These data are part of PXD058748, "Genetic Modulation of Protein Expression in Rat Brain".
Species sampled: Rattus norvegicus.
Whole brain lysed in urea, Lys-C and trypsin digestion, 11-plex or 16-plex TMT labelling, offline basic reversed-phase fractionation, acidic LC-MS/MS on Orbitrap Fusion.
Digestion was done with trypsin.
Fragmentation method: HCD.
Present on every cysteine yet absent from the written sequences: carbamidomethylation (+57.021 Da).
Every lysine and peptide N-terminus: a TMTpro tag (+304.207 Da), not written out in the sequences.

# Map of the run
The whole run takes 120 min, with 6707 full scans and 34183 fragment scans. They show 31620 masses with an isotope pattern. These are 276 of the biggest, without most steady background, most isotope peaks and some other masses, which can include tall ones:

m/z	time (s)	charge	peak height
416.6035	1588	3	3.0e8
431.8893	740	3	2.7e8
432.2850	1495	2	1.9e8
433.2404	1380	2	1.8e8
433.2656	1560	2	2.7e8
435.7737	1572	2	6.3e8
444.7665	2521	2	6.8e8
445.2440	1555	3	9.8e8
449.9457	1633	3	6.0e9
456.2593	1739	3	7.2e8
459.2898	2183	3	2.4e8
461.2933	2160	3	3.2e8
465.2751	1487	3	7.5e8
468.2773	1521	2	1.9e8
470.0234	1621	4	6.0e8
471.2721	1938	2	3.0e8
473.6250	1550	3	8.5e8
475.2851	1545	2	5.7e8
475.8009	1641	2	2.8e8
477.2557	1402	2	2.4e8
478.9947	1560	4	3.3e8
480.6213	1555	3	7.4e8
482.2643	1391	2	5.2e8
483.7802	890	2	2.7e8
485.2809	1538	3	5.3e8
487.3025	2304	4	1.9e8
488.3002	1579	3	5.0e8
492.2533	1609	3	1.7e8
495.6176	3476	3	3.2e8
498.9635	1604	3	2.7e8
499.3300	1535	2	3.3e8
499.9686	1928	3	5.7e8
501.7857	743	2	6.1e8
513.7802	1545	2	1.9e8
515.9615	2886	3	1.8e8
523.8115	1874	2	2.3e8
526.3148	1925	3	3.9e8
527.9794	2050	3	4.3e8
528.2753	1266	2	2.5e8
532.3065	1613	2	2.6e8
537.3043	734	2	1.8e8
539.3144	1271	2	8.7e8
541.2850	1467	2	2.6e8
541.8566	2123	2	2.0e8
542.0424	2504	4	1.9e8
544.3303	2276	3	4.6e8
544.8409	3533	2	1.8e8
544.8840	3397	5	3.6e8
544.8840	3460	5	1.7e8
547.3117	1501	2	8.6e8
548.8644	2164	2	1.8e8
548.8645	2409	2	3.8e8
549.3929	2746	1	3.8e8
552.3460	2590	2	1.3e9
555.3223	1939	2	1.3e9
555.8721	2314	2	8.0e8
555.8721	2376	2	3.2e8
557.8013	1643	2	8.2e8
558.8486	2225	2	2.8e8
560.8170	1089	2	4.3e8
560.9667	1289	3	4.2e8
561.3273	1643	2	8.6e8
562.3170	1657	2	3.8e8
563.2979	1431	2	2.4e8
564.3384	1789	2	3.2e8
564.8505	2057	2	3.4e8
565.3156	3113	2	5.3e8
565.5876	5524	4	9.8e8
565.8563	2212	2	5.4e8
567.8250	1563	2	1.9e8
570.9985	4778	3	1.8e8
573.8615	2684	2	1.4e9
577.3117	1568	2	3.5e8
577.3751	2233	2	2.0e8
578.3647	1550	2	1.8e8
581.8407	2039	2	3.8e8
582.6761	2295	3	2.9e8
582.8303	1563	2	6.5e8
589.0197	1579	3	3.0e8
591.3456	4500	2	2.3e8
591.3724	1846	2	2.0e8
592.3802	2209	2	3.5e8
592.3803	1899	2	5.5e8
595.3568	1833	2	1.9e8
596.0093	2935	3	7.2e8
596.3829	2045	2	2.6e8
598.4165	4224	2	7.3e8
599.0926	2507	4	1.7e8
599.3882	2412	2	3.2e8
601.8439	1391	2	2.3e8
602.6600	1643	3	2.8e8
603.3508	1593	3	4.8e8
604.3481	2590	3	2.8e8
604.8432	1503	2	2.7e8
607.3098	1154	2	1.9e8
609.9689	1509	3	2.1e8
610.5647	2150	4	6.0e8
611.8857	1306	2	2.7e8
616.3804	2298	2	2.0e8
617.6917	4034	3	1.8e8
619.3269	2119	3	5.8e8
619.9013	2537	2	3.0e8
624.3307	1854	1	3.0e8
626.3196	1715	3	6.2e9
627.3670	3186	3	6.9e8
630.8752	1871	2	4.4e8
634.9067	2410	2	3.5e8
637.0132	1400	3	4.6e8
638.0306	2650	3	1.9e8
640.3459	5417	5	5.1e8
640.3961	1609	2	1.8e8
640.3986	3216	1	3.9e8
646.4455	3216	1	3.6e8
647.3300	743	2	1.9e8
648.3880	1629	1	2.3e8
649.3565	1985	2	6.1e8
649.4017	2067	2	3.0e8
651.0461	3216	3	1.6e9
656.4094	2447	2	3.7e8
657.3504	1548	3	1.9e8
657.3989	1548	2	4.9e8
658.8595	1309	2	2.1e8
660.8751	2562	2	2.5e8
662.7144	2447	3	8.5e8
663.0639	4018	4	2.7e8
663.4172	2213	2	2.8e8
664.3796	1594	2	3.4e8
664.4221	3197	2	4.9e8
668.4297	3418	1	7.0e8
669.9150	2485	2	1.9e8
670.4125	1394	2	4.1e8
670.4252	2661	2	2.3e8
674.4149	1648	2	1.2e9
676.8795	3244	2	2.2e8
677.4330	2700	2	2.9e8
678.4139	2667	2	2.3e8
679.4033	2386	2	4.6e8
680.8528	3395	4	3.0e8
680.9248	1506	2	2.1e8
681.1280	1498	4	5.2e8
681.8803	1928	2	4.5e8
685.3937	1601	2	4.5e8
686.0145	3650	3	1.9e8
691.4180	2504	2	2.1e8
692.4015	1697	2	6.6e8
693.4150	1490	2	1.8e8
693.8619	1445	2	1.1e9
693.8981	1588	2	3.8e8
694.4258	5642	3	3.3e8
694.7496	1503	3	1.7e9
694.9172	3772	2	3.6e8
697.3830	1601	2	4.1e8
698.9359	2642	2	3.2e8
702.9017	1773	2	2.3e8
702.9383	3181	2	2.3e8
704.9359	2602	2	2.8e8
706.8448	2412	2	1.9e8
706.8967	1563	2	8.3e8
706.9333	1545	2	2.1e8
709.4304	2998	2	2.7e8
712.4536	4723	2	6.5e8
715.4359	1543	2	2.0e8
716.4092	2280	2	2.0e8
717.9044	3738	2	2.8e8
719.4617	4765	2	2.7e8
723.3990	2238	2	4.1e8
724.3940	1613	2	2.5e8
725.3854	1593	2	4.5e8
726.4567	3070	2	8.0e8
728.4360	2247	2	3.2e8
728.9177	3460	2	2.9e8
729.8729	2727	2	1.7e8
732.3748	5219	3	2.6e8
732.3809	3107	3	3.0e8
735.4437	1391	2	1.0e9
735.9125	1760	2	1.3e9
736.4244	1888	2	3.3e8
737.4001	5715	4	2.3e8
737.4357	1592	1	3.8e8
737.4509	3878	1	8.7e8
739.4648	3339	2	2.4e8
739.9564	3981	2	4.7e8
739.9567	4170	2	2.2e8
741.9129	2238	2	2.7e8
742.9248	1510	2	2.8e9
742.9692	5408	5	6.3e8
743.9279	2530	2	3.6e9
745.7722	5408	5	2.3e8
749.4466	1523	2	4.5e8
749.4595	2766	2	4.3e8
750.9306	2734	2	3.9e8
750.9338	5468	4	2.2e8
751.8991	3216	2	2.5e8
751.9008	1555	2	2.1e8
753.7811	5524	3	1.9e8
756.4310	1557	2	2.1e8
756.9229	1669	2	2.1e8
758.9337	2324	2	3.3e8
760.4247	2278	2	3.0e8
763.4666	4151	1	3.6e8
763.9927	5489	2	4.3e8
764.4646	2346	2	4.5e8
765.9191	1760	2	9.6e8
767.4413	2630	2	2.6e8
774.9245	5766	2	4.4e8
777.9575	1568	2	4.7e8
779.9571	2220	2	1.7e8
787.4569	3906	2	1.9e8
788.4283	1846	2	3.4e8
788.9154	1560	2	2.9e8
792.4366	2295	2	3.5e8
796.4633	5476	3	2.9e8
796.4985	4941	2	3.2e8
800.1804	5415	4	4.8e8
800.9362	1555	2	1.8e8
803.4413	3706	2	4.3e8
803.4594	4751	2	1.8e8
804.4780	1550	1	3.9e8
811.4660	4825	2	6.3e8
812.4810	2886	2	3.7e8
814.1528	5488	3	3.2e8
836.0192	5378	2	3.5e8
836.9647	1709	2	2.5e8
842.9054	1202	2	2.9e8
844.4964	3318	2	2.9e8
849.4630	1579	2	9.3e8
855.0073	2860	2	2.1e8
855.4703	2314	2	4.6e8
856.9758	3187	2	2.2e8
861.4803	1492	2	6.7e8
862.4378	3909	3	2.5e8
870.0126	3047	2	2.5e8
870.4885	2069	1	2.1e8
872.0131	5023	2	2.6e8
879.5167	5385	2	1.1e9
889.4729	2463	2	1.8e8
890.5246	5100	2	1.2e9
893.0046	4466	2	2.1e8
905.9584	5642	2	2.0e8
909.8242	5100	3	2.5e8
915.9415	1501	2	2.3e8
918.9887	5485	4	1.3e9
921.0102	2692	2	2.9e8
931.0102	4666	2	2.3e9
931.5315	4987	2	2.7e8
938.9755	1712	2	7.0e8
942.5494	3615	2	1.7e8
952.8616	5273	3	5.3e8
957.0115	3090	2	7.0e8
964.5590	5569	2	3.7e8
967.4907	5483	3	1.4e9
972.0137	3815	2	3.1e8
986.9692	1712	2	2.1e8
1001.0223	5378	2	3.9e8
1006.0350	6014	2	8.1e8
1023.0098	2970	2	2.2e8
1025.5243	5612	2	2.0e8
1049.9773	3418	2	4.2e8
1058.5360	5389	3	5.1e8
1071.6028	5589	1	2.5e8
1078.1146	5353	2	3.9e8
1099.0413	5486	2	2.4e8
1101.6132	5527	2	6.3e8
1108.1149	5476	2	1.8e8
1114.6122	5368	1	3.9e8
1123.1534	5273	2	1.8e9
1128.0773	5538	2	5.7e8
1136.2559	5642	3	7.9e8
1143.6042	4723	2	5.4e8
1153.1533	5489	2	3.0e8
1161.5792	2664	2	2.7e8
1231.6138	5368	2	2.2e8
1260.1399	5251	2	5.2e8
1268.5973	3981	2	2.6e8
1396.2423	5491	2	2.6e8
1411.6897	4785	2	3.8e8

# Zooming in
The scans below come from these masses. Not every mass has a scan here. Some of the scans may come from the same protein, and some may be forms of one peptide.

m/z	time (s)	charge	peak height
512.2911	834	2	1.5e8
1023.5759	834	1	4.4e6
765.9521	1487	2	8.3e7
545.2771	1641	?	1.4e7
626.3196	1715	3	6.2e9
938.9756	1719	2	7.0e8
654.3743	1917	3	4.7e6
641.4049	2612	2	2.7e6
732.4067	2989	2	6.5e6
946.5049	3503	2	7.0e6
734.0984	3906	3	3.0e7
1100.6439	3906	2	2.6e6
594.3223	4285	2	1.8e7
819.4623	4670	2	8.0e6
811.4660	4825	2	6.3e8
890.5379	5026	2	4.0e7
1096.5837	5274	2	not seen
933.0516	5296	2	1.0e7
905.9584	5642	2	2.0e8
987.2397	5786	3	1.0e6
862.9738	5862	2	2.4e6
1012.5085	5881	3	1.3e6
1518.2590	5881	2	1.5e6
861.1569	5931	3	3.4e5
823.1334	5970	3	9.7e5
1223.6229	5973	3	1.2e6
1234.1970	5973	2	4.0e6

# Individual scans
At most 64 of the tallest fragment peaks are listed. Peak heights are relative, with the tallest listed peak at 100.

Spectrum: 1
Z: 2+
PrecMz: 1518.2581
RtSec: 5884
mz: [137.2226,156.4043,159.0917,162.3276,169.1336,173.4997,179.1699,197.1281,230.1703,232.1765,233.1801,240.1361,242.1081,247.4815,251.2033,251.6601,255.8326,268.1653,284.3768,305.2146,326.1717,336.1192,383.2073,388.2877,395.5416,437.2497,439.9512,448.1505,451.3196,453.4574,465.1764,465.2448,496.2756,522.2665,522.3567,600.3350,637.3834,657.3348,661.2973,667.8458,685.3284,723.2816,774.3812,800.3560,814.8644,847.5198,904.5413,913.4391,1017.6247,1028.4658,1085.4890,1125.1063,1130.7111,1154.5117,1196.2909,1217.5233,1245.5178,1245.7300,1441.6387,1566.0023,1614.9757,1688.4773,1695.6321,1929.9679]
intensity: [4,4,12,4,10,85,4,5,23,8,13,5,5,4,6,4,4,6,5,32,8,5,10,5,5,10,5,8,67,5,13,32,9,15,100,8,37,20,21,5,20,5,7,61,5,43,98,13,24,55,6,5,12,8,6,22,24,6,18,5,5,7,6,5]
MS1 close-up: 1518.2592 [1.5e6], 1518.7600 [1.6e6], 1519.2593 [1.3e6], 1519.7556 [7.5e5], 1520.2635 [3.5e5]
Proposed sequence: CGYDLDGCPVWYDIIGPLDAK
How sure: very high, 99%
From: SEC14-like protein 2 (Sec14l2, Q99MS0)
Interpreted peaks:
immonium W	159.0917
int PV-CO	169.1336
int PV	197.1281
int IGP	268.1653
tag ion	305.2146
int PLD	326.1717
int GYD	336.1192
int PVW	383.2073
a1	437.2497
y1	451.3196
int WYD	465.1764
b1	465.2448
b2	522.2665
y2	522.3567
y3	637.3834
a3	657.3348
int PVWYD	661.2973
b3	685.3284
int PVWYDI	774.3812
b4	800.3560
y5	847.5198
y6	904.5413
b5	913.4391
y7	1017.6247
b6	1028.4658
b7	1085.4890
y8	1130.7111
a8	1217.5233
b8	1245.5178
y9	1245.7300
b10	1441.6387

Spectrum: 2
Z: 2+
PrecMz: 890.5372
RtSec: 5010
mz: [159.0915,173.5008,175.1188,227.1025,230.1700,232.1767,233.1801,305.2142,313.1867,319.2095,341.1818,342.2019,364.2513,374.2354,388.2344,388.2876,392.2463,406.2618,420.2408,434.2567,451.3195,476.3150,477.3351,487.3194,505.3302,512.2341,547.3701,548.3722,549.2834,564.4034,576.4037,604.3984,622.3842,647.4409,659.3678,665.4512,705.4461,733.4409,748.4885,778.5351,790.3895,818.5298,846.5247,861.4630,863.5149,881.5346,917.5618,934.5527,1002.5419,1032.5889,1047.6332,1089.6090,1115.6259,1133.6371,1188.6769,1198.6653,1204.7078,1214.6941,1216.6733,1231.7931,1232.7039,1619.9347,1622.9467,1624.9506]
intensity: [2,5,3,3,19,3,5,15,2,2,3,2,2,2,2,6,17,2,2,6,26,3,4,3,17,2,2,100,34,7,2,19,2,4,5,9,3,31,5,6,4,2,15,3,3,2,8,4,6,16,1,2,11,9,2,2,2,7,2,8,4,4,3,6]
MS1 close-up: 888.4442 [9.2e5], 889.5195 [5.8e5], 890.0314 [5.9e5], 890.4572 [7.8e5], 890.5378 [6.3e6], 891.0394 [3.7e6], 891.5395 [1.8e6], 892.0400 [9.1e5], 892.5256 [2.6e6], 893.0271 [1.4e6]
Proposed sequence: SLVEIADTVPK
How sure: very high, 99%
From: Importin 5 (Ipo5, A0ABK0LAL4)
Interpreted peaks:
tag ion	305.2142
int LVE	342.2019
a1	364.2513
b1	392.2463
y1	451.3195
a2	477.3351
b2-H2O	487.3194
b2	505.3302
y2	548.3722
a3	576.4037
b3	604.3984
y3	647.4409
a4	705.4461
b4	733.4409
y4	748.4885
a5	818.5298
b5	846.5247
y5	863.5149
precursor-H2O++	881.5346
b6	917.5618
y6	934.5527
b7	1032.5889
y7	1047.6332
b8-H2O	1115.6259
b8	1133.6371
a9	1204.7078
b9-H2O	1214.6941
b9	1232.7039

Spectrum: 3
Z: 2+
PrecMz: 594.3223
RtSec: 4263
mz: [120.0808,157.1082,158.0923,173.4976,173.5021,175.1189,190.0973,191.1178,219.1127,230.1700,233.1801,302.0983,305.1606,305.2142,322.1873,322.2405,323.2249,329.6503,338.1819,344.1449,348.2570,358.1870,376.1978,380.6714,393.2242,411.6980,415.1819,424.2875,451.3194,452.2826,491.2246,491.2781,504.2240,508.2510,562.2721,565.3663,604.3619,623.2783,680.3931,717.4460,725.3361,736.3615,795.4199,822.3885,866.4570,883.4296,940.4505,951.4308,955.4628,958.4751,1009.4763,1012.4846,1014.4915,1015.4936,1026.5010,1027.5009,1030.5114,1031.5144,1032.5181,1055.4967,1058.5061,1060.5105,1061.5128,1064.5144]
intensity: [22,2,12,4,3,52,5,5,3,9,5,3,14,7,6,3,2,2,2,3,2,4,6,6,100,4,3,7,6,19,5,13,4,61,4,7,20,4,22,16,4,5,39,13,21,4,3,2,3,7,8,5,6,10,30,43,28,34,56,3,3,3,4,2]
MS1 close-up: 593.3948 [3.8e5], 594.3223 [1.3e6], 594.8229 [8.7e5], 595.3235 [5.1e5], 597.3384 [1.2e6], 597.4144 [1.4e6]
Proposed sequence: FLDDAFR
How sure: very high, 99%
From: Cytoplasmic dynein 1 heavy chain 1 (Dync1h1, P38650)
Interpreted peaks:
immonium F	120.0808
y1-H2O	157.1082
y1-NH3	158.0923
y1	175.1189
int AF-CO	191.1178
int AF	219.1127
int DDA	302.0983
y2-NH3	305.1606
tag ion	305.2142
y2	322.1873
int LDD	344.1449
y3-NH3	376.1978
y3	393.2242
int LDDA	415.1819
a1	424.2875
b1	452.2826
y4-NH3	491.2246
y4	508.2510
b2	565.3663
y5	623.2783
b3	680.3931
y6	736.3615
b4	795.4199
b5	866.4570
Further peaks fit a co-eluting peptide: ADLLLEPYSHYR, charge 3, m/z 594.32; its peaks: y2 338.1819, b2 491.2781, y4 562.2721, b3 604.3619, b4 717.4460, y5 725.3361, y6 822.3885, y7 951.4308, y8 1064.5144

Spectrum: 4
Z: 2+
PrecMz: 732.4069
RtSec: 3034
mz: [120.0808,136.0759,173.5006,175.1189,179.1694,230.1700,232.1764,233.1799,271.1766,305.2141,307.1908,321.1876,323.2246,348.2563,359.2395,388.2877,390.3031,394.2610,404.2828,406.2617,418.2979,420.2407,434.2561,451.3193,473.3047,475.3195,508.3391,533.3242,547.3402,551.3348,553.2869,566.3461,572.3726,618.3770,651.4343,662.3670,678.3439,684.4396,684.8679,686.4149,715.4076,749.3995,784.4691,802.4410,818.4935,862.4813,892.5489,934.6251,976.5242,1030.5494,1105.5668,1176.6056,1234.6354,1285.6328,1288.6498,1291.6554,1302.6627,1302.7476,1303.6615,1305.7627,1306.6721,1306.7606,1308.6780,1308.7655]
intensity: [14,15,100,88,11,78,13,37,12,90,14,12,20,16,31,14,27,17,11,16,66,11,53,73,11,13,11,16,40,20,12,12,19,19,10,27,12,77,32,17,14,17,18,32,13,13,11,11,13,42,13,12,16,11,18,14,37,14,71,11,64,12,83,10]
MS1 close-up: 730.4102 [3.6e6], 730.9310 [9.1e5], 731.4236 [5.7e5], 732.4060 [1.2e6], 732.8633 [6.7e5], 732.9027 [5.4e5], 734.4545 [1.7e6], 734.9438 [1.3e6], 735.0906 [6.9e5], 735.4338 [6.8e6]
Proposed sequence: EVESLNEALR
How sure: very high, 99%
From: Golgin subfamily A member 4 (Golga4, Q5U4E6)
Interpreted peaks:
y1	175.1189
y2-NH3	271.1766
tag ion	305.2141
y3	359.2395
a1	406.2617
b1	434.2561
b2	533.3242
b3	662.3670
y6	715.4076
b4	749.3995
y7	802.4410
b5	862.4813
b6	976.5242
y9	1030.5494
b7	1105.5668
b8	1176.6056

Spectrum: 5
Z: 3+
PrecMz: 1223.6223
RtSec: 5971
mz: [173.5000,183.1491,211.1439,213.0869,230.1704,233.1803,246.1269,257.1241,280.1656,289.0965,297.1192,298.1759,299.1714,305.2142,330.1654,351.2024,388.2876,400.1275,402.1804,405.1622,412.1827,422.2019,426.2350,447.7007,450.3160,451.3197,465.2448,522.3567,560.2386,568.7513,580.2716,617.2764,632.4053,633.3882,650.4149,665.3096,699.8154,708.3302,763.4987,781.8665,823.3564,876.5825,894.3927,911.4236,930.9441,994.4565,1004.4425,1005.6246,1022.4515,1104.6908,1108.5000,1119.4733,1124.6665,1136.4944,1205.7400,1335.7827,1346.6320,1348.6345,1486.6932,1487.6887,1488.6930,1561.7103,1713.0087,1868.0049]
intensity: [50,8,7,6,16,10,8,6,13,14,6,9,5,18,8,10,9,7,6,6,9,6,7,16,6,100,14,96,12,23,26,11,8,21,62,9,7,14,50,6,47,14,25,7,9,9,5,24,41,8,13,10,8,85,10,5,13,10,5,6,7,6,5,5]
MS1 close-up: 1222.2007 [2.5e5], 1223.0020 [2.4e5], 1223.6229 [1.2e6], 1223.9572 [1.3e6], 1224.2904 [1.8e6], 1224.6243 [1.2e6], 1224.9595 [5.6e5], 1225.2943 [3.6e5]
Proposed sequence: CDQDAQNPLSAGLQGACLMETVELLQAK
How sure: very high, 99%
From: Dynactin subunit 2 (Dctn2, Q6AYH5)
Interpreted peaks:
int PL-CO	183.1491
int PL	211.1439
int QGA	257.1241
int PLS-H2O	280.1656
int GAC	289.0965
int PLS	298.1759
int GLQ	299.1714
tag ion	305.2142
int ETV	330.1654
int GACL	402.1804
int CLM	405.1622
int PLSAG	426.2350
y1	451.3197
b1	465.2448
y2	522.3567
b2	580.2716
y3-H2O	632.4053
y3-NH3	633.3882
y3	650.4149
b3	708.3302
y4	763.4987
b4	823.3564
y5	876.5825
b5	894.3927
a6	994.4565
b6-H2O	1004.4425
y6	1005.6246
b6	1022.4515
y7	1104.6908
a7	1108.5000
b7-NH3	1119.4733
b7	1136.4944
y8	1205.7400
b9	1346.6320
b11-H2O	1486.6932
b11-H2O M+1	1487.6887
b11-H2O M+2	1488.6930
b12	1561.7103

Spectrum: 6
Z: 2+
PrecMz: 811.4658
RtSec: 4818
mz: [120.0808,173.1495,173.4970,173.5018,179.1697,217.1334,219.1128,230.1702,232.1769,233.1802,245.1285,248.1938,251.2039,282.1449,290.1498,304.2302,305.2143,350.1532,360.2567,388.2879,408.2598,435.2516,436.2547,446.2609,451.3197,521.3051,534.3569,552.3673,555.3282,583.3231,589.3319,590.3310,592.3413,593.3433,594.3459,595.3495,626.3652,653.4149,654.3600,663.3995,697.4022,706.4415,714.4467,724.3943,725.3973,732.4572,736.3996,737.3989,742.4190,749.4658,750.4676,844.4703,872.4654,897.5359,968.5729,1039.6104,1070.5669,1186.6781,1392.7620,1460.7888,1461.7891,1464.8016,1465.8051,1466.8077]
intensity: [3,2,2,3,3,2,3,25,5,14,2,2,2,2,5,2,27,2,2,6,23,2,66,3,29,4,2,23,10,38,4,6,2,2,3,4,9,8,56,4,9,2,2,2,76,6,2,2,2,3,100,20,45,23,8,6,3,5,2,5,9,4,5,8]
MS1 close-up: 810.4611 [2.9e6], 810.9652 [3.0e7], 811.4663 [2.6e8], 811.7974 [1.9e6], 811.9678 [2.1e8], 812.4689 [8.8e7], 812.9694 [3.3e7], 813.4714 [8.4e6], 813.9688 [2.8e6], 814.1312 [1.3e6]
Proposed sequence: MFAAFPTTK
How sure: very high, 99%
From: Hemoglobin subunit alpha-1/2 (Hba1, P01946) (or a close relative)
Interpreted peaks:
immonium F	120.0808
int FP-CO	217.1334
int FA	219.1128
int FP	245.1285
int FAA	290.1498
tag ion	305.2143
a1	408.2598
b1	436.2547
y1	451.3197
y2-H2O	534.3569
y2	552.3673
a2	555.3282
b2	583.3231
a3	626.3652
y3	653.4149
b3	654.3600
a4	697.4022
b4	725.3973
y4-H2O	732.4572
y4	750.4676
a5	844.4703
b5	872.4654
y5	897.5359
y6	968.5729
y7	1039.6104
b7	1070.5669
y8	1186.6781

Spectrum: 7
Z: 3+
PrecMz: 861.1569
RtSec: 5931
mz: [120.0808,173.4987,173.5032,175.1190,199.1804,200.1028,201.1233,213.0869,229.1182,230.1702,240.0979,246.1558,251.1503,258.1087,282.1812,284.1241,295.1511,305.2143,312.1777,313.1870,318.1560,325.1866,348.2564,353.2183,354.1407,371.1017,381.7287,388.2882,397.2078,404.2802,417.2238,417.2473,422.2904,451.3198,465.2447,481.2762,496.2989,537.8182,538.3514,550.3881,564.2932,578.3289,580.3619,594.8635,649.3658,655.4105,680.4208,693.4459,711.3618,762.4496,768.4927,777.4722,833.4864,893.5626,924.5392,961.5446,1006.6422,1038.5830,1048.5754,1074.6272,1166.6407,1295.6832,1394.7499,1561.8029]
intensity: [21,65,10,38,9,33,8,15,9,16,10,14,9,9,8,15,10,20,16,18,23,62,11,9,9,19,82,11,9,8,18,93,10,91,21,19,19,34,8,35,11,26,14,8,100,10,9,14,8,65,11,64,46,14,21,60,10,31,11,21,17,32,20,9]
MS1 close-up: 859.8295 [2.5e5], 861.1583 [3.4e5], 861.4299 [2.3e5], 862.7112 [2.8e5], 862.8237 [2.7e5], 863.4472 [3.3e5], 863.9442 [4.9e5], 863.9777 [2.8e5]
Proposed sequence: CIALAQLLVEQNFPAIAIHR
How sure: very high, 99%
From: Spliceosome RNA helicase Ddx39b (Ddx39b, Q63413)
Interpreted peaks:
immonium F	120.0808
y1	175.1190
int AQ	200.1028
int VE-CO	201.1233
int VE	229.1182
int EQ-H2O	240.0979
int IH	251.1503
int EQ	258.1087
int PAI	282.1812
y2-NH3	295.1511
tag ion	305.2143
y2	312.1777
int LAQ	313.1870
int PAIA	353.2183
b1	465.2447
y4	496.2989
b2	578.3289
b3	649.3658
y6	680.4208
b4	762.4496
y7	777.4722
b5	833.4864
y8	924.5392
b6	961.5446
y9	1038.5830
b7	1074.6272
y10	1166.6407
y11	1295.6832
y12	1394.7499

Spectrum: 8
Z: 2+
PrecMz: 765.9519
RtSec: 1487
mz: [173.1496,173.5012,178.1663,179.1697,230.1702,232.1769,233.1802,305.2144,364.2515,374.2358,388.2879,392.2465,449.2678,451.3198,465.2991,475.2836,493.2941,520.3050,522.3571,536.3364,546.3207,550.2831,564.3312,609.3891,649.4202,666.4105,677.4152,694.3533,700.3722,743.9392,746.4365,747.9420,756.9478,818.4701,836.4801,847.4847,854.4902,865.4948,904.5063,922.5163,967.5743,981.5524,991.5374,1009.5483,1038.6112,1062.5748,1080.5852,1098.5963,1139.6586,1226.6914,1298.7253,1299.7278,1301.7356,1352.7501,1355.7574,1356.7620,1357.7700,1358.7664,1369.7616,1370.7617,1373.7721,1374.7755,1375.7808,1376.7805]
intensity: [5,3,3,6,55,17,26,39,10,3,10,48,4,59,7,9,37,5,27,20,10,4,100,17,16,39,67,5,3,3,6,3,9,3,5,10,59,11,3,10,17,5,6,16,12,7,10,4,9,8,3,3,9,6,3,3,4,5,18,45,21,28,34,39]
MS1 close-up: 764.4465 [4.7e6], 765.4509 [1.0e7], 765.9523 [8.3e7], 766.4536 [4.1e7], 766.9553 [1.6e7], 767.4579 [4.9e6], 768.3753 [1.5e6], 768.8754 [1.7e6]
Proposed sequence: STAISTGSAK
How sure: very high, 99%
From: RALY heterogeneous nuclear ribonucleoprotein (Raly, E9PTI6)
Interpreted peaks:
tag ion	305.2144
a1	364.2515
b1	392.2465
y1	451.3198
a2	465.2991
b2-H2O	475.2836
b2	493.2941
y2	522.3571
a3	536.3364
b3-H2O	546.3207
b3	564.3312
y3	609.3891
a4	649.4202
y4	666.4105
b4	677.4152
b5-H2O	746.4365
precursor-H2O++	756.9478
y6-H2O	836.4801
b6-H2O	847.4847
y6	854.4902
b6	865.4948
b7-H2O	904.5063
b7	922.5163
y7	967.5743
a8	981.5524
b8-H2O	991.5374
b8	1009.5483
y8	1038.6112
b9-H2O	1062.5748
b9	1080.5852
y9	1139.6586

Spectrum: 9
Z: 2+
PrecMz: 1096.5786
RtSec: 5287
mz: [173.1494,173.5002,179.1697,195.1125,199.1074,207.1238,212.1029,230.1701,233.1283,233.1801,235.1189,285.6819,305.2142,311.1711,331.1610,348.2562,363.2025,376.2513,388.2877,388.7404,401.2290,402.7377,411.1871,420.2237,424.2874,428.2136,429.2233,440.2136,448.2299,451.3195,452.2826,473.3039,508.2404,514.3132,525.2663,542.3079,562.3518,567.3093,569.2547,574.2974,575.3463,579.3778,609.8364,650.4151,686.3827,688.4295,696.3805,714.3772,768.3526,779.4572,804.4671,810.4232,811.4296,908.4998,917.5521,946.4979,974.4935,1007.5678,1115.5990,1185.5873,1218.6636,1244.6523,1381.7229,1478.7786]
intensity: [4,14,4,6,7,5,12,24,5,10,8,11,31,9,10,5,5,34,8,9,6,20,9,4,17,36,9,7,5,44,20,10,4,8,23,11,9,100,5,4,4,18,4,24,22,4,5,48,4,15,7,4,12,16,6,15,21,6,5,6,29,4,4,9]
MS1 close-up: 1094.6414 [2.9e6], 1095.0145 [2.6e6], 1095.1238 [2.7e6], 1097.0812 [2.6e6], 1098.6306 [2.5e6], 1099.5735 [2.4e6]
Proposed sequence: FDFPYPNVEEAQK
How sure: very high, 99%
From: Coiled-coil and C2 domain-containing protein 1A (Cc2d1a, Q66HA5)
Interpreted peaks:
int PN	212.1029
tag ion	305.2142
int PNV	311.1711
a1	424.2874
int PNVE	440.2136
y1	451.3195
b1	452.2826
y2-NH3	562.3518
b2	567.3093
int PNVEE	569.2547
y2	579.3778
y8++	609.8364
y3	650.4151
a3	686.3827
b3	714.3772
y4	779.4572
b4	811.4296
y5	908.4998
a5	946.4979
b5	974.4935
y6	1007.5678
b7	1185.5873
y8	1218.6636
y9	1381.7229
y10	1478.7786

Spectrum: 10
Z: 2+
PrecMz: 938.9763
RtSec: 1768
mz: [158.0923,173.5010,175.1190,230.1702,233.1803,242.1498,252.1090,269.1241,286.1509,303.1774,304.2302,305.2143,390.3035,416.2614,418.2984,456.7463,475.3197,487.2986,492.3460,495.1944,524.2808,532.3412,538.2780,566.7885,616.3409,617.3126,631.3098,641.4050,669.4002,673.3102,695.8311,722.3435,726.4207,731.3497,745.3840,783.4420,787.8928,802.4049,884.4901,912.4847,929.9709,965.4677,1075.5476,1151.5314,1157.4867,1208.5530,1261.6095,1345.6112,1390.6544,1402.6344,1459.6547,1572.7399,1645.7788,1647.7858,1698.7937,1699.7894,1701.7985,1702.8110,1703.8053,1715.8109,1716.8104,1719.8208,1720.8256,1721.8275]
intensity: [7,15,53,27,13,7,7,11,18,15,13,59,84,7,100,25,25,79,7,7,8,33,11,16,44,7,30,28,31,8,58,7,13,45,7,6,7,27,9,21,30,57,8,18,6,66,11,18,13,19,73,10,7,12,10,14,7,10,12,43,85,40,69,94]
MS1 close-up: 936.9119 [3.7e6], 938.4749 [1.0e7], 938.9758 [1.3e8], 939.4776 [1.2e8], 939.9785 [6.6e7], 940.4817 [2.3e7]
Proposed sequence: IGGHGGEYGEEALQR
How sure: very high, 99%
From: Hemoglobin subunit alpha-1/2 (Hba1, P01946) (or a close relative)
Interpreted peaks:
y1-NH3	158.0923
y1	175.1190
int LQ	242.1498
int GGH	252.1090
y2-NH3	286.1509
y2	303.1774
tag ion	305.2143
a1	390.3035
y3	416.2614
b1	418.2984
b7++	456.7463
b2	475.3197
y4	487.2986
b3	532.3412
b8++	538.2780
b9++	566.7885
y5	616.3409
b10++	631.3098
a4	641.4050
b4	669.4002
y12++	673.3102
b11++	695.8311
b12-H2O++	722.3435
b5	726.4207
b12++	731.3497
y6	745.3840
b6	783.4420
b13++	787.8928
y7	802.4049
a7	884.4901
b7	912.4847
precursor-H2O++	929.9709
y8	965.4677
b8	1075.5476
y10	1151.5314
y11	1208.5530
b10	1261.6095
y12	1345.6112
b11	1390.6544
y13	1402.6344
y14	1459.6547

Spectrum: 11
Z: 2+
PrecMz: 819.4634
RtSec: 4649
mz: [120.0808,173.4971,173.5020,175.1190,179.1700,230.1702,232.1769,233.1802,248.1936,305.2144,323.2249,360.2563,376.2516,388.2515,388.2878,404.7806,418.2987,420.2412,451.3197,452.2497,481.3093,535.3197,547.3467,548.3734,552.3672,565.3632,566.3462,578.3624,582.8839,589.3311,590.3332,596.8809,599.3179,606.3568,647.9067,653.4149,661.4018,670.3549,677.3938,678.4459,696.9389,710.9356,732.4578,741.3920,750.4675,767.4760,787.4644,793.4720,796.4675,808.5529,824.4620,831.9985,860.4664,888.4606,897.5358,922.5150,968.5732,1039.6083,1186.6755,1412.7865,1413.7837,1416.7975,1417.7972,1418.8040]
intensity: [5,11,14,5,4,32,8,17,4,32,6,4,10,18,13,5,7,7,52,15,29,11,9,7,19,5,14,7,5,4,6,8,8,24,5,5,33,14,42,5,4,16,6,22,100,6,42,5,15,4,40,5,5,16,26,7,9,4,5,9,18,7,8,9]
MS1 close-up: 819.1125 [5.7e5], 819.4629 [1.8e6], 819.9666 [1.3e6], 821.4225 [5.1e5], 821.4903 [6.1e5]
Relative to scan 6, this peptide measures about 16.00 Da heavier. The peaks in common include scan 6's y1, y2, y3, y4, y5, y6, y7 and y8. Shifted by that mass: scan 6's b1 to 452.2497, b2 to 599.3179, b3 to 670.3549, b4 to 741.3920, b5 to 888.4606.
Proposed sequence: M[Oxidation]FAAFPTTK
How sure: very high, 99%
From: Hemoglobin subunit alpha-1/2 (Hba1, P01946) (or a close relative)
Interpreted peaks:
immonium F	120.0808
tag ion	305.2144
y1	451.3197
b1	452.2497
b2-CH4SO	535.3197
y2	552.3672
b2	599.3179
b3-CH4SO	606.3568
y3	653.4149
b3	670.3549
b4-CH4SO	677.3938
y4-H2O	732.4578
b4	741.3920
y4	750.4675
precursor-CH4SO++	787.4644
b5-CH4SO	824.4620
a5	860.4664
b5	888.4606
y5	897.5358
y6	968.5732
y7	1039.6083
y8	1186.6755

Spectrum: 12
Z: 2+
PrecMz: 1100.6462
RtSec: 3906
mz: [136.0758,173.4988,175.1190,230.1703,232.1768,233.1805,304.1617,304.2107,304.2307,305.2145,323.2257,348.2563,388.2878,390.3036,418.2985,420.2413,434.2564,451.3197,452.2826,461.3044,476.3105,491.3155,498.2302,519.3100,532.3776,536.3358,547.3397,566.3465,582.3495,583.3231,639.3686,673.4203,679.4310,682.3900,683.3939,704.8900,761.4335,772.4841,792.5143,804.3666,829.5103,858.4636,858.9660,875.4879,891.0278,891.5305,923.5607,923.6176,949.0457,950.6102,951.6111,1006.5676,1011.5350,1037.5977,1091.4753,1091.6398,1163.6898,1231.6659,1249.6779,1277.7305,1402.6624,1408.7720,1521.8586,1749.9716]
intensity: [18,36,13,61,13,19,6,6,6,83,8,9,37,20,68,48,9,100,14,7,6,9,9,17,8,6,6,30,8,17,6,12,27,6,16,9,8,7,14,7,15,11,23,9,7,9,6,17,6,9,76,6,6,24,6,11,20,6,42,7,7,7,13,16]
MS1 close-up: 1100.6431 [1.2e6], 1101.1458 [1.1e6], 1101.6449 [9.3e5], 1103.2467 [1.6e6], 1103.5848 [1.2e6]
Proposed sequence: DVKPDNMLLDK
How sure: very high, 99%
From: Rho-associated protein kinase 2 (Rock2, Q62868) (or a close relative)
Interpreted peaks:
tag ion	305.2145
b1	420.2413
y1	451.3197
a2	491.3155
b2	519.3100
int VK	532.3776
y2	566.3465
b5++	582.3495
b6++	639.3686
y3	679.4310
b7++	704.8900
b8++	761.4335
y4	792.5143
b10++	875.4879
y10++	891.0278
y10++ M+1	891.5305
y5	923.5607
a3	923.6176
b3	951.6111
y6	1037.5977
precursor-H2O++	1091.6398
b5	1163.6898
y8-H2O	1231.6659
y8	1249.6779
b6	1277.7305
b7	1408.7720
b8	1521.8586
b10	1749.9716

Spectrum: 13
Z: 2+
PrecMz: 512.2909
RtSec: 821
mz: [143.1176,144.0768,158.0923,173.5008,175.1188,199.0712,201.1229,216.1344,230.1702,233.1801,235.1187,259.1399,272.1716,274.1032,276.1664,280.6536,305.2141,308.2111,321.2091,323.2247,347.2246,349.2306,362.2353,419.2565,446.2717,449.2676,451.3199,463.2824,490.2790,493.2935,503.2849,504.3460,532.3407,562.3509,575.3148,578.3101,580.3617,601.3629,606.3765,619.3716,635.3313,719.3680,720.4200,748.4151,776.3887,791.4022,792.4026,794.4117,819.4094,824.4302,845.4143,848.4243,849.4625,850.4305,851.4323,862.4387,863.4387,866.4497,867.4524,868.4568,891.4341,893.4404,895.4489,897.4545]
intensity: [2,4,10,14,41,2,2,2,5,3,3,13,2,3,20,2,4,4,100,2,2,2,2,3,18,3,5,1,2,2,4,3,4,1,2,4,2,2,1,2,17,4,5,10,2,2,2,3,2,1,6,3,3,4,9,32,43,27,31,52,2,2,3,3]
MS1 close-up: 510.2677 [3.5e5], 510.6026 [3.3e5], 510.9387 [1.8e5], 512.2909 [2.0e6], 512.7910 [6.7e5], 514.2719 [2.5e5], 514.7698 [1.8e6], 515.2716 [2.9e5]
Proposed sequence: GSEGITR
How sure: high, 95%
From: Breast carcinoma-amplified sequence 1 homolog (Bcas1, Q3ZB98)
Interpreted peaks:
y1-NH3	158.0923
y1	175.1188
y2-NH3	259.1399
int SEG	274.1032
y2	276.1664
tag ion	305.2141
b1	362.2353
y4	446.2717
b2	449.2676
precursor-H2O++	503.2849
y5	575.3148
b3	578.3101
b4	635.3313
a5	720.4200
b5	748.4151
b6	849.4625

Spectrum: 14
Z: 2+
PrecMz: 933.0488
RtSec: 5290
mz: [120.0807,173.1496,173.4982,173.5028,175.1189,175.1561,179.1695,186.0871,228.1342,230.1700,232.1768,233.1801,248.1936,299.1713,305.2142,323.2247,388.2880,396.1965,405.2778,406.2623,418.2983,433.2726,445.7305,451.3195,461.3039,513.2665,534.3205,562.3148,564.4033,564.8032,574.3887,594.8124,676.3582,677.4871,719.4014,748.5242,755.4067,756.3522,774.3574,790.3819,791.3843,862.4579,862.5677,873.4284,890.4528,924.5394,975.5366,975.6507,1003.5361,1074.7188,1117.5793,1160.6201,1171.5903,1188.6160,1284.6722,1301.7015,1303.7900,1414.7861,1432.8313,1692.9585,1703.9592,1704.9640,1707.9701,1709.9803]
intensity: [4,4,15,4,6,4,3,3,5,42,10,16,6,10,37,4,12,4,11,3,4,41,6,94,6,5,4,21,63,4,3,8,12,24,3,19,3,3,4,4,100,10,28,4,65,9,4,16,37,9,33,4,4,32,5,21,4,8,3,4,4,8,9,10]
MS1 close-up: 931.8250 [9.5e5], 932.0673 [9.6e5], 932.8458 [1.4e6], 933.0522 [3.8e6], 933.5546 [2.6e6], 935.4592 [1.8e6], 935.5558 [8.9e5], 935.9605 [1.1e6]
Proposed sequence: QENDVINAILK
How sure: very high, 99%
From: Ral GTPase-activating protein subunit alpha-1 (Ralgapa1, O55007)
Interpreted peaks:
int NA	186.0871
int IN	228.1342
int INA	299.1713
tag ion	305.2142
a1	405.2778
b1	433.2726
y1	451.3195
a2	534.3205
b2	562.3148
y2	564.4033
b3	676.3582
y3	677.4871
y4	748.5242
b4-NH3	774.3574
b4	791.3843
a5	862.4579
y5	862.5677
b5-NH3	873.4284
b5	890.4528
precursor-NH3++	924.5394
a6	975.5366
y6	975.6507
b6	1003.5361
y7	1074.7188
b7	1117.5793
a8	1160.6201
b8-NH3	1171.5903
b8	1188.6160
b9-NH3	1284.6722
b9	1301.7015
y9	1303.7900
b10	1414.7861
y10	1432.8313

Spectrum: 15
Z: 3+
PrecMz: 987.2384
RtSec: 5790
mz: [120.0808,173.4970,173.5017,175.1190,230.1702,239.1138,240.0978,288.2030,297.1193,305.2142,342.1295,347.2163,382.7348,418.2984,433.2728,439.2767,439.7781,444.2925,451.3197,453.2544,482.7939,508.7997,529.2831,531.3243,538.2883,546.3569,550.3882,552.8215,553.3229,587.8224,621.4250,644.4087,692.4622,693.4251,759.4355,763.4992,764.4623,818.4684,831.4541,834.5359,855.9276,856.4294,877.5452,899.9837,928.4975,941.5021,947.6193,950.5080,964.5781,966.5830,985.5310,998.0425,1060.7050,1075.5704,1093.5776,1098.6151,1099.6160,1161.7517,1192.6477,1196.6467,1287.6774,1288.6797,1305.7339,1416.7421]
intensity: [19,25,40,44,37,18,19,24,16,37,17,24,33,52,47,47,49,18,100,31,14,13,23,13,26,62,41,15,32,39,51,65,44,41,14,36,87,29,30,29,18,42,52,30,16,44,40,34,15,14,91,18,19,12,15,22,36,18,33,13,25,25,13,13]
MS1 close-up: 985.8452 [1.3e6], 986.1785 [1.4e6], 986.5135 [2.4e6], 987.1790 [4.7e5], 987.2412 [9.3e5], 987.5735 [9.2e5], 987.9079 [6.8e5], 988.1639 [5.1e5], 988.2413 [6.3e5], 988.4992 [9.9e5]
Proposed sequence: IQSGQSSTVIENIHTIIAAAAVK
How sure: very high, 99%
From: ubiquitinyl hydrolase 1 (Usp24, A0A8I6A2B7)
Interpreted peaks:
tag ion	305.2142
b1	418.2984
y1	451.3197
b2	546.3569
y2	550.3882
y3	621.4250
y4	692.4622
y5	763.4992
b5	818.4684
y6	834.5359
b14++	899.9837
b15-H2O++	941.5021
y7	947.6193
b15++	950.5080
b16-H2O++	998.0425
y8	1060.7050
b8-H2O	1075.5704
b8	1093.5776
y9	1161.7517
b9	1192.6477
b10	1305.7339

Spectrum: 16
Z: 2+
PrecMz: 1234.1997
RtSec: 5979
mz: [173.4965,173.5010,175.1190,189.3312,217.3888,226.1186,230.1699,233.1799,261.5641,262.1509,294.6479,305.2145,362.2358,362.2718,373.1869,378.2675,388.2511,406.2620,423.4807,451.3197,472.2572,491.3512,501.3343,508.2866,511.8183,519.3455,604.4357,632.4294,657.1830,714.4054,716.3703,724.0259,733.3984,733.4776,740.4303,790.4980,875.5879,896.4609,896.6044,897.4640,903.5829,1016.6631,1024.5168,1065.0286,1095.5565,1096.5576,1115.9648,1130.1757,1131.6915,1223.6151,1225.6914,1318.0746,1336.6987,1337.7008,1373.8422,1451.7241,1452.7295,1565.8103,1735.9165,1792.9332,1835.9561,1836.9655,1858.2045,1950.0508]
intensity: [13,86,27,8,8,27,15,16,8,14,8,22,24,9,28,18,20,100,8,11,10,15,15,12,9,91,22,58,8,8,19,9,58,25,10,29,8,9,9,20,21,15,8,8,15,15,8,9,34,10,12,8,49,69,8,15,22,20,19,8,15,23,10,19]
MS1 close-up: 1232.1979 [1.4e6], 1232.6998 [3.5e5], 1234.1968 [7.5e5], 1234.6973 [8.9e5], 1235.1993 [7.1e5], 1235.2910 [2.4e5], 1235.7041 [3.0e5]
Proposed sequence: TLLTGLLDLQAQYPQFVSR
How sure: very high, 99%
From: 4-aminobutyrate aminotransferase, mitochondrial (Abat, P50554)
Interpreted peaks:
y1	175.1190
int PQ	226.1186
y2	262.1509
tag ion	305.2145
int PQF	373.1869
a1	378.2675
b1	406.2620
int PQFV	472.2572
a2	491.3512
b2-H2O	501.3343
y4	508.2866
b2	519.3455
a3	604.4357
b3	632.4294
y6-NH3	716.3703
y6	733.3984
b4	733.4776
b5	790.4980
a6	875.5879
y7	896.4609
b6	903.5829
b7	1016.6631
y8	1024.5168
y9	1095.5565
y9 M+1	1096.5576
b8	1131.6915
y10	1223.6151
precursor-NH3++	1225.6914
y11	1336.6987
y11 M+1	1337.7008
y12	1451.7241
y12 M+1	1452.7295
y16	1835.9561
y16 M+1	1836.9655

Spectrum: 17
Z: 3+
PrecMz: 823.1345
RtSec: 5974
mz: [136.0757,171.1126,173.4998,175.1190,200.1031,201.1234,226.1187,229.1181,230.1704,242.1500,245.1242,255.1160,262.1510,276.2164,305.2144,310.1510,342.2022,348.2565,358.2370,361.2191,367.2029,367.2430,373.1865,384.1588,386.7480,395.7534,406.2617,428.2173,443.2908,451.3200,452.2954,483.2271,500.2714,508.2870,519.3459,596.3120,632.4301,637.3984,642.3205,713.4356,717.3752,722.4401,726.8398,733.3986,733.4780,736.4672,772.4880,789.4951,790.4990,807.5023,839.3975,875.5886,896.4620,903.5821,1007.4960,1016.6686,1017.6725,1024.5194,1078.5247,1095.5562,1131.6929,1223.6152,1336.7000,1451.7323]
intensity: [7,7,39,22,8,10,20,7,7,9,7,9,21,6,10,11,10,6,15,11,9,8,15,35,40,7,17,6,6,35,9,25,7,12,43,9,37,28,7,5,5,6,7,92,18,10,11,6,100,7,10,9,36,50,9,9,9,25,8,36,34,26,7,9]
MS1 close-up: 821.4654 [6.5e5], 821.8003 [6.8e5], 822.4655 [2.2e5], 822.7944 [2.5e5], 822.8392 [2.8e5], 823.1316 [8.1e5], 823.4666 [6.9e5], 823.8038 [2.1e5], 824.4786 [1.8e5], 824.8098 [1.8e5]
The same neutral mass as scan 16, at another charge and at about the same time. The peaks in common include that scan's y4, y6, y7, y8, y9, y10, y11 and y12.
Proposed sequence: TLLTGLLDLQAQYPQFVSR
How sure: very high, 99%
From: 4-aminobutyrate aminotransferase, mitochondrial (Abat, P50554)
Interpreted peaks:
immonium Y	136.0757
int GL	171.1126
y1	175.1190
int QA	200.1031
int LD-CO	201.1234
int PQ	226.1187
int LD	229.1181
int LQ	242.1500
y2-NH3	245.1242
y2	262.1510
tag ion	305.2144
int LLD	342.2022
y3	361.2191
y6++	367.2029
int PQF	373.1865
b1	406.2617
y4	508.2870
b2	519.3459
b3	632.4301
y6	733.3986
b4	733.4780
b5-H2O	772.4880
b5	790.4990
a6	875.5886
y7	896.4620
b6	903.5821
y8-NH3	1007.4960
b7	1016.6686
b7 M+1	1017.6725
y8	1024.5194
y9-NH3	1078.5247
y9	1095.5562
b8	1131.6929
y10	1223.6152
y11	1336.7000
y12	1451.7323

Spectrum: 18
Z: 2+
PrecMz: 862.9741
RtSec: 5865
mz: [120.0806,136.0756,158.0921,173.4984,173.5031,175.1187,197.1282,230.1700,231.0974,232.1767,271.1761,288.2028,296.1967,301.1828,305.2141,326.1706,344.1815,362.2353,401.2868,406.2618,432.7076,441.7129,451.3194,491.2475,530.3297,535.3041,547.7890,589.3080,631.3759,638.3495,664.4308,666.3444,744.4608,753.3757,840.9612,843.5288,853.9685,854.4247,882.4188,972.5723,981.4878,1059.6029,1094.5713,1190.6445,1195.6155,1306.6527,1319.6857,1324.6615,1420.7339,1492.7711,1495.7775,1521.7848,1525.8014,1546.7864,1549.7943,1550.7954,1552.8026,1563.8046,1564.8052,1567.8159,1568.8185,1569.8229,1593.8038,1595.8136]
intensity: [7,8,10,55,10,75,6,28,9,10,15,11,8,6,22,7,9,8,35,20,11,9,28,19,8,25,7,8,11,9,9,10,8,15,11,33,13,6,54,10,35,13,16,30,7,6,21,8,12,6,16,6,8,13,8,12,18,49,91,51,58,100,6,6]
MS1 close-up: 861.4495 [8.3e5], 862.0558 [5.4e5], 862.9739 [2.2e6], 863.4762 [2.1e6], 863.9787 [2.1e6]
Proposed sequence: TEMSEVLTEILR
How sure: very high, 99%
From: Mitochondrial import inner membrane translocase subunit TIM44 (Timm44, O35094)
Interpreted peaks:
y1-NH3	158.0921
y1	175.1187
y2-NH3	271.1761
y2	288.2028
tag ion	305.2141
int LTE-H2O	326.1706
int LTE	344.1815
y3	401.2868
b1	406.2618
y4	530.3297
b2	535.3041
y5	631.3759
a3	638.3495
b3	666.3444
y6	744.4608
b4	753.3757
y7	843.5288
precursor-H2O++	853.9685
a5	854.4247
b5	882.4188
y8	972.5723
b6	981.4878
y9	1059.6029
b7	1094.5713
y10	1190.6445
b8	1195.6155
b9-H2O	1306.6527
y11	1319.6857
b9	1324.6615

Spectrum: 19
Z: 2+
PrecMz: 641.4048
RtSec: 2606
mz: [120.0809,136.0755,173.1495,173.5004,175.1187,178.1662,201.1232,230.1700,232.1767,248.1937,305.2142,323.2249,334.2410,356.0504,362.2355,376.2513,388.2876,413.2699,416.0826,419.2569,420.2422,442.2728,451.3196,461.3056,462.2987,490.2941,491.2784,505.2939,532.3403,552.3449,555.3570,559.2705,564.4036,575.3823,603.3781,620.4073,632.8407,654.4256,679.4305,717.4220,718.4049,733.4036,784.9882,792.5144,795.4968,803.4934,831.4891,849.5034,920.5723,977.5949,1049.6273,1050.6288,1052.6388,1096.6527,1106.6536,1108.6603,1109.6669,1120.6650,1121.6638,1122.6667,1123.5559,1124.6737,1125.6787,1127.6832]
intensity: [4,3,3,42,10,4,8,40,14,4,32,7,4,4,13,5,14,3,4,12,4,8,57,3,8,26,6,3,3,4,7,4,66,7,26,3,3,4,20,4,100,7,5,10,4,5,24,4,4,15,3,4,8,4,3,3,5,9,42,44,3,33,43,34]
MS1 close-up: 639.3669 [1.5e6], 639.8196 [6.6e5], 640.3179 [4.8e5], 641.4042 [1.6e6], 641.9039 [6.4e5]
Proposed sequence: GGALDIK
How sure: high, 95%
From: Glutamate receptor ionotropic, delta-2 (Grid2, Q63226)
Interpreted peaks:
tag ion	305.2142
a1	334.2410
b1	362.2355
b2	419.2569
y1	451.3196
a3	462.2987
b3	490.2941
y2	564.4036
a4	575.3823
b4	603.3781
y3	679.4305
b5	718.4049
y4	792.5144
a6	803.4934
b6	831.4891
y6	920.5723

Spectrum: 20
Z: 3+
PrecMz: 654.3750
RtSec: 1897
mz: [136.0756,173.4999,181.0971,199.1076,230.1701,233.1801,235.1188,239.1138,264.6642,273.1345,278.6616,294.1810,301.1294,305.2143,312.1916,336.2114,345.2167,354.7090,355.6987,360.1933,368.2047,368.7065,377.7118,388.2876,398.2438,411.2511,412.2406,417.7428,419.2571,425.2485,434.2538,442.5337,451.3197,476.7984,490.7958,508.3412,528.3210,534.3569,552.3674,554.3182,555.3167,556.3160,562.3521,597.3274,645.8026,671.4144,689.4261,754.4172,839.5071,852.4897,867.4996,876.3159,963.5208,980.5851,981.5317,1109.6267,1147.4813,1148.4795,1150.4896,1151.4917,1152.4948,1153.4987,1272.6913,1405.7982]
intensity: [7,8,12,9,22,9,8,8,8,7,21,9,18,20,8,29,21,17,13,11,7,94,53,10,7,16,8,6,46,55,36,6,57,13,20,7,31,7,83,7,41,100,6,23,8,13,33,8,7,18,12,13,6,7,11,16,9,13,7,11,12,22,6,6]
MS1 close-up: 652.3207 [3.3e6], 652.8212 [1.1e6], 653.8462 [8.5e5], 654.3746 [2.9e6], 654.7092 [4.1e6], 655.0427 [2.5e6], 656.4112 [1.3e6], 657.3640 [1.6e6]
Proposed sequence: NHPTLIEYHTK
How sure: very high, 99%
From: Apolipoprotein A-I (Apoa1, P04639)
Interpreted peaks:
immonium Y	136.0756
int PT-H2O	181.0971
int PT	199.1076
int HP	235.1188
int HT	239.1138
int YH-CO	273.1345
b2++	278.6616
int PTL-H2O	294.1810
int YH	301.1294
tag ion	305.2143
int PTL	312.1916
y3-H2O++	336.2114
y3++	345.2167
b4-H2O++	368.7065
b4++	377.7118
y4-H2O++	417.7428
b1	419.2571
b5-H2O++	425.2485
b5++	434.2538
y1	451.3197
b6++	490.7958
a2	528.3210
y2-H2O	534.3569
y2	552.3674
int PTLIE	554.3182
b7++	555.3167
b2	556.3160
y3-H2O	671.4144
y3	689.4261
b4	754.4172
a5	839.5071
y4	852.4897
b5	867.4996
y5-H2O	963.5208
b6	980.5851
y5	981.5317
b7	1109.6267
b8	1272.6913
y9	1405.7982

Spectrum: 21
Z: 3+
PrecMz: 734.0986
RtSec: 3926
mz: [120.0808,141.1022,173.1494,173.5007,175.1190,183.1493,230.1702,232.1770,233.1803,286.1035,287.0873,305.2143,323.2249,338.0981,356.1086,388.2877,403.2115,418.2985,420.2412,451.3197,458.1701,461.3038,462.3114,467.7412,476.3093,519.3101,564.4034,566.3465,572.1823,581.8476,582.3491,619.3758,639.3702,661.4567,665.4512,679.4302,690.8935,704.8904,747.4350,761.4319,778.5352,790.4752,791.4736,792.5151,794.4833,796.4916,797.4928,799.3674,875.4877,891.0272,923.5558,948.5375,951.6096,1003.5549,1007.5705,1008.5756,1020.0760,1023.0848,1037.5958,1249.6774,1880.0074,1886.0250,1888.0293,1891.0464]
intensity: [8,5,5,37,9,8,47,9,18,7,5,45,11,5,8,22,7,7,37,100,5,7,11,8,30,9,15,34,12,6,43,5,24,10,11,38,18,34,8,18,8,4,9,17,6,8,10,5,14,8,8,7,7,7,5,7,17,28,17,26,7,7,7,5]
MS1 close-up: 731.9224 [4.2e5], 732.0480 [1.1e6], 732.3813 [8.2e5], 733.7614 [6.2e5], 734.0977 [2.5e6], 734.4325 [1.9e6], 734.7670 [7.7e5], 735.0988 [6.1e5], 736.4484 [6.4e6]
The same neutral mass as scan 12, at another charge and at about the same time. The peaks in common include scan 12's y1, y2, y3, y4, y5, y6, y8 and y10++.
Proposed sequence: DVKPDNMLLDK
How sure: very high, 99%
From: Rho-associated protein kinase 2 (Rock2, Q62868) (or a close relative)
Interpreted peaks:
tag ion	305.2143
b1	420.2412
y1	451.3197
int PDNM	458.1701
b3++	476.3093
b2	519.3101
y2	566.3465
b5++	582.3491
b6++	639.3702
y3	679.4302
b7++	704.8904
b8++	761.4319
y4	792.5151
b10++	875.4877
y10++	891.0272
y5	923.5558
b3	951.6096
y6	1037.5958
y8	1249.6774

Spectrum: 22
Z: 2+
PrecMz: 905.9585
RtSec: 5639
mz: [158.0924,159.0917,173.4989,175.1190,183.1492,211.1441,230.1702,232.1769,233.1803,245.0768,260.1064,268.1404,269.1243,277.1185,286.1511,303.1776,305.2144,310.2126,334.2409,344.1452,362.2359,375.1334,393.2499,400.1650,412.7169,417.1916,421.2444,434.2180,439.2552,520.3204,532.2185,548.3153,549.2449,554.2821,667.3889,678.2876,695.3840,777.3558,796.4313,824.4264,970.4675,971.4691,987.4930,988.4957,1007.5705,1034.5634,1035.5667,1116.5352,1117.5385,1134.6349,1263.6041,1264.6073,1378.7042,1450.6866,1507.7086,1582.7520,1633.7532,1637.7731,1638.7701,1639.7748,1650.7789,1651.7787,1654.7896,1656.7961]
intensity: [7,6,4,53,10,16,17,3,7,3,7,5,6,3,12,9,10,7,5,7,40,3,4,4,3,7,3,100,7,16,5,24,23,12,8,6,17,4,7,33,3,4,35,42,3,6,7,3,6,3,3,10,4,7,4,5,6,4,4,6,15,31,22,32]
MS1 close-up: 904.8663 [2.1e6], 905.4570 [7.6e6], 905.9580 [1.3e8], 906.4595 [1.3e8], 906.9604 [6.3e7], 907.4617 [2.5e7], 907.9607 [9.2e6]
Proposed sequence: GWFEPLVEDMQR
How sure: very high, 99%
From: Apolipoprotein E (Apoe, P02650)
Interpreted peaks:
y1-NH3	158.0924
immonium W	159.0917
y1	175.1190
int PL-CO	183.1492
int PL	211.1441
int ED	245.0768
int MQ	260.1064
int FE	277.1185
y2-NH3	286.1511
y2	303.1776
tag ion	305.2144
int PLV	310.2126
a1	334.2409
int VED	344.1452
b1	362.2359
int DMQ	375.1334
y3-NH3	417.1916
y3	434.2180
int EPLV	439.2552
a2	520.3204
y4-NH3	532.2185
b2	548.3153
y4	549.2449
int PLVED	554.2821
a3	667.3889
y5	678.2876
b3	695.3840
y6	777.3558
a4	796.4313
b4	824.4264
y8-NH3	970.4675
y8	987.4930
y8 M+1	988.4957
b6	1034.5634
b6 M+1	1035.5667
y9	1116.5352
y10	1263.6041

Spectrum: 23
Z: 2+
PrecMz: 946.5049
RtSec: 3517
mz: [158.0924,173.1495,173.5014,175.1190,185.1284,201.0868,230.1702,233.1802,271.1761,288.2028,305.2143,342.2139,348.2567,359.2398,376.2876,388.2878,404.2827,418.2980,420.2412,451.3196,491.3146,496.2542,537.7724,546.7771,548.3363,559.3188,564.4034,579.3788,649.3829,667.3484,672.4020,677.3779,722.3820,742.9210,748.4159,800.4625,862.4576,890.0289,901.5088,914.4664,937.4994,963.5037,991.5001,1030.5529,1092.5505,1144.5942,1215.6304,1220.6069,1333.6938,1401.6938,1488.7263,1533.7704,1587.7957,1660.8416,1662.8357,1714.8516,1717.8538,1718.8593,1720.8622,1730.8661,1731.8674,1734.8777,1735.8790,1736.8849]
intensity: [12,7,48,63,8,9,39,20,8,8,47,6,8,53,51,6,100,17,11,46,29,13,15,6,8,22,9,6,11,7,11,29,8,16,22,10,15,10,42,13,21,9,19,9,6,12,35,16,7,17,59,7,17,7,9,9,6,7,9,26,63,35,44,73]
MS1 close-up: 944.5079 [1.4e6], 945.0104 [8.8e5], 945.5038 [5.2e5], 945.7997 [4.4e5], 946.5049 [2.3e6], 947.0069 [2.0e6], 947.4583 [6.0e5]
Proposed sequence: VSGEANETQIAEALR
How sure: very high, 99%
From: Zyg-11 family member B, cell cycle regulator (Zyg11b, F1M8P2)
Interpreted peaks:
y1-NH3	158.0924
y1	175.1190
int IA	185.1284
int EA	201.0868
y2-NH3	271.1761
y2	288.2028
tag ion	305.2143
y3-NH3	342.2139
y3	359.2398
a1	376.2876
b1	404.2827
b2	491.3146
b3	548.3363
y5	559.3188
a4	649.3829
y6	672.4020
b4	677.3779
b5	748.4159
y7	800.4625
b6	862.4576
y8	901.5088
precursor-H2O++	937.4994
a7	963.5037
b7	991.5001
y9	1030.5529
b8	1092.5505
y10	1144.5942
y11	1215.6304
b9	1220.6069
b10	1333.6938
y13	1401.6938
y14	1488.7263
b12	1533.7704

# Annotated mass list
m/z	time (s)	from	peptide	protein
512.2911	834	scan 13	GSEGITR	Bcas1
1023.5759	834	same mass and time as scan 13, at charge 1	GSEGITR	Bcas1
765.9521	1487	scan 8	STAISTGSAK	Raly
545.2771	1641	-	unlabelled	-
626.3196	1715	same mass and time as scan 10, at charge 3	IGGHGGEYGEEALQR	Hba1 (or a close relative)
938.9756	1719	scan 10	IGGHGGEYGEEALQR	Hba1 (or a close relative)
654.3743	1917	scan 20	NHPTLIEYHTK	Apoa1
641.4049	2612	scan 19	GGALDIK	Grid2
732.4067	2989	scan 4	EVESLNEALR	Golga4
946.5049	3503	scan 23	VSGEANETQIAEALR	Zyg11b
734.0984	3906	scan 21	DVKPDNMLLDK	Rock2 (or a close relative)
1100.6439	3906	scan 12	DVKPDNMLLDK	Rock2 (or a close relative)
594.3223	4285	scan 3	FLDDAFR	Dync1h1
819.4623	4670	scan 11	M[Oxidation]FAAFPTTK	Hba1 (or a close relative)
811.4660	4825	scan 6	MFAAFPTTK	Hba1 (or a close relative)
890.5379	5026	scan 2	SLVEIADTVPK	Ipo5
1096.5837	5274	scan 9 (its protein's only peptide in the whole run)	FDFPYPNVEEAQK	Cc2d1a (rests on one peptide)
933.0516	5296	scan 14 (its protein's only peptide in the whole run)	QENDVINAILK	Ralgapa1 (rests on one peptide)
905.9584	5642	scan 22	GWFEPLVEDMQR	Apoe
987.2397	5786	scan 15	IQSGQSSTVIENIHTIIAAAAVK	Usp24
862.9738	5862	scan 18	TEMSEVLTEILR	Timm44
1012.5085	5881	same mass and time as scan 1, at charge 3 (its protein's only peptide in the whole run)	CGYDLDGCPVWYDIIGPLDAK	Sec14l2 (rests on one peptide)
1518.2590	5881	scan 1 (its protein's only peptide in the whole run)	CGYDLDGCPVWYDIIGPLDAK	Sec14l2 (rests on one peptide)
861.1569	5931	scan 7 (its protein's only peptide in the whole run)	CIALAQLLVEQNFPAIAIHR	Ddx39b (rests on one peptide)
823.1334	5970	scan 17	TLLTGLLDLQAQYPQFVSR	Abat
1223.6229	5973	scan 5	CDQDAQNPLSAGLQGACLMETVELLQAK	Dctn2
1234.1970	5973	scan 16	TLLTGLLDLQAQYPQFVSR	Abat

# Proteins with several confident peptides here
- Scans 6, 10 and 11: 2 peptides of Hemoglobin subunit alpha-1/2 (Hba1, P01946). These scans cover residues 18-41 of its 142 residues.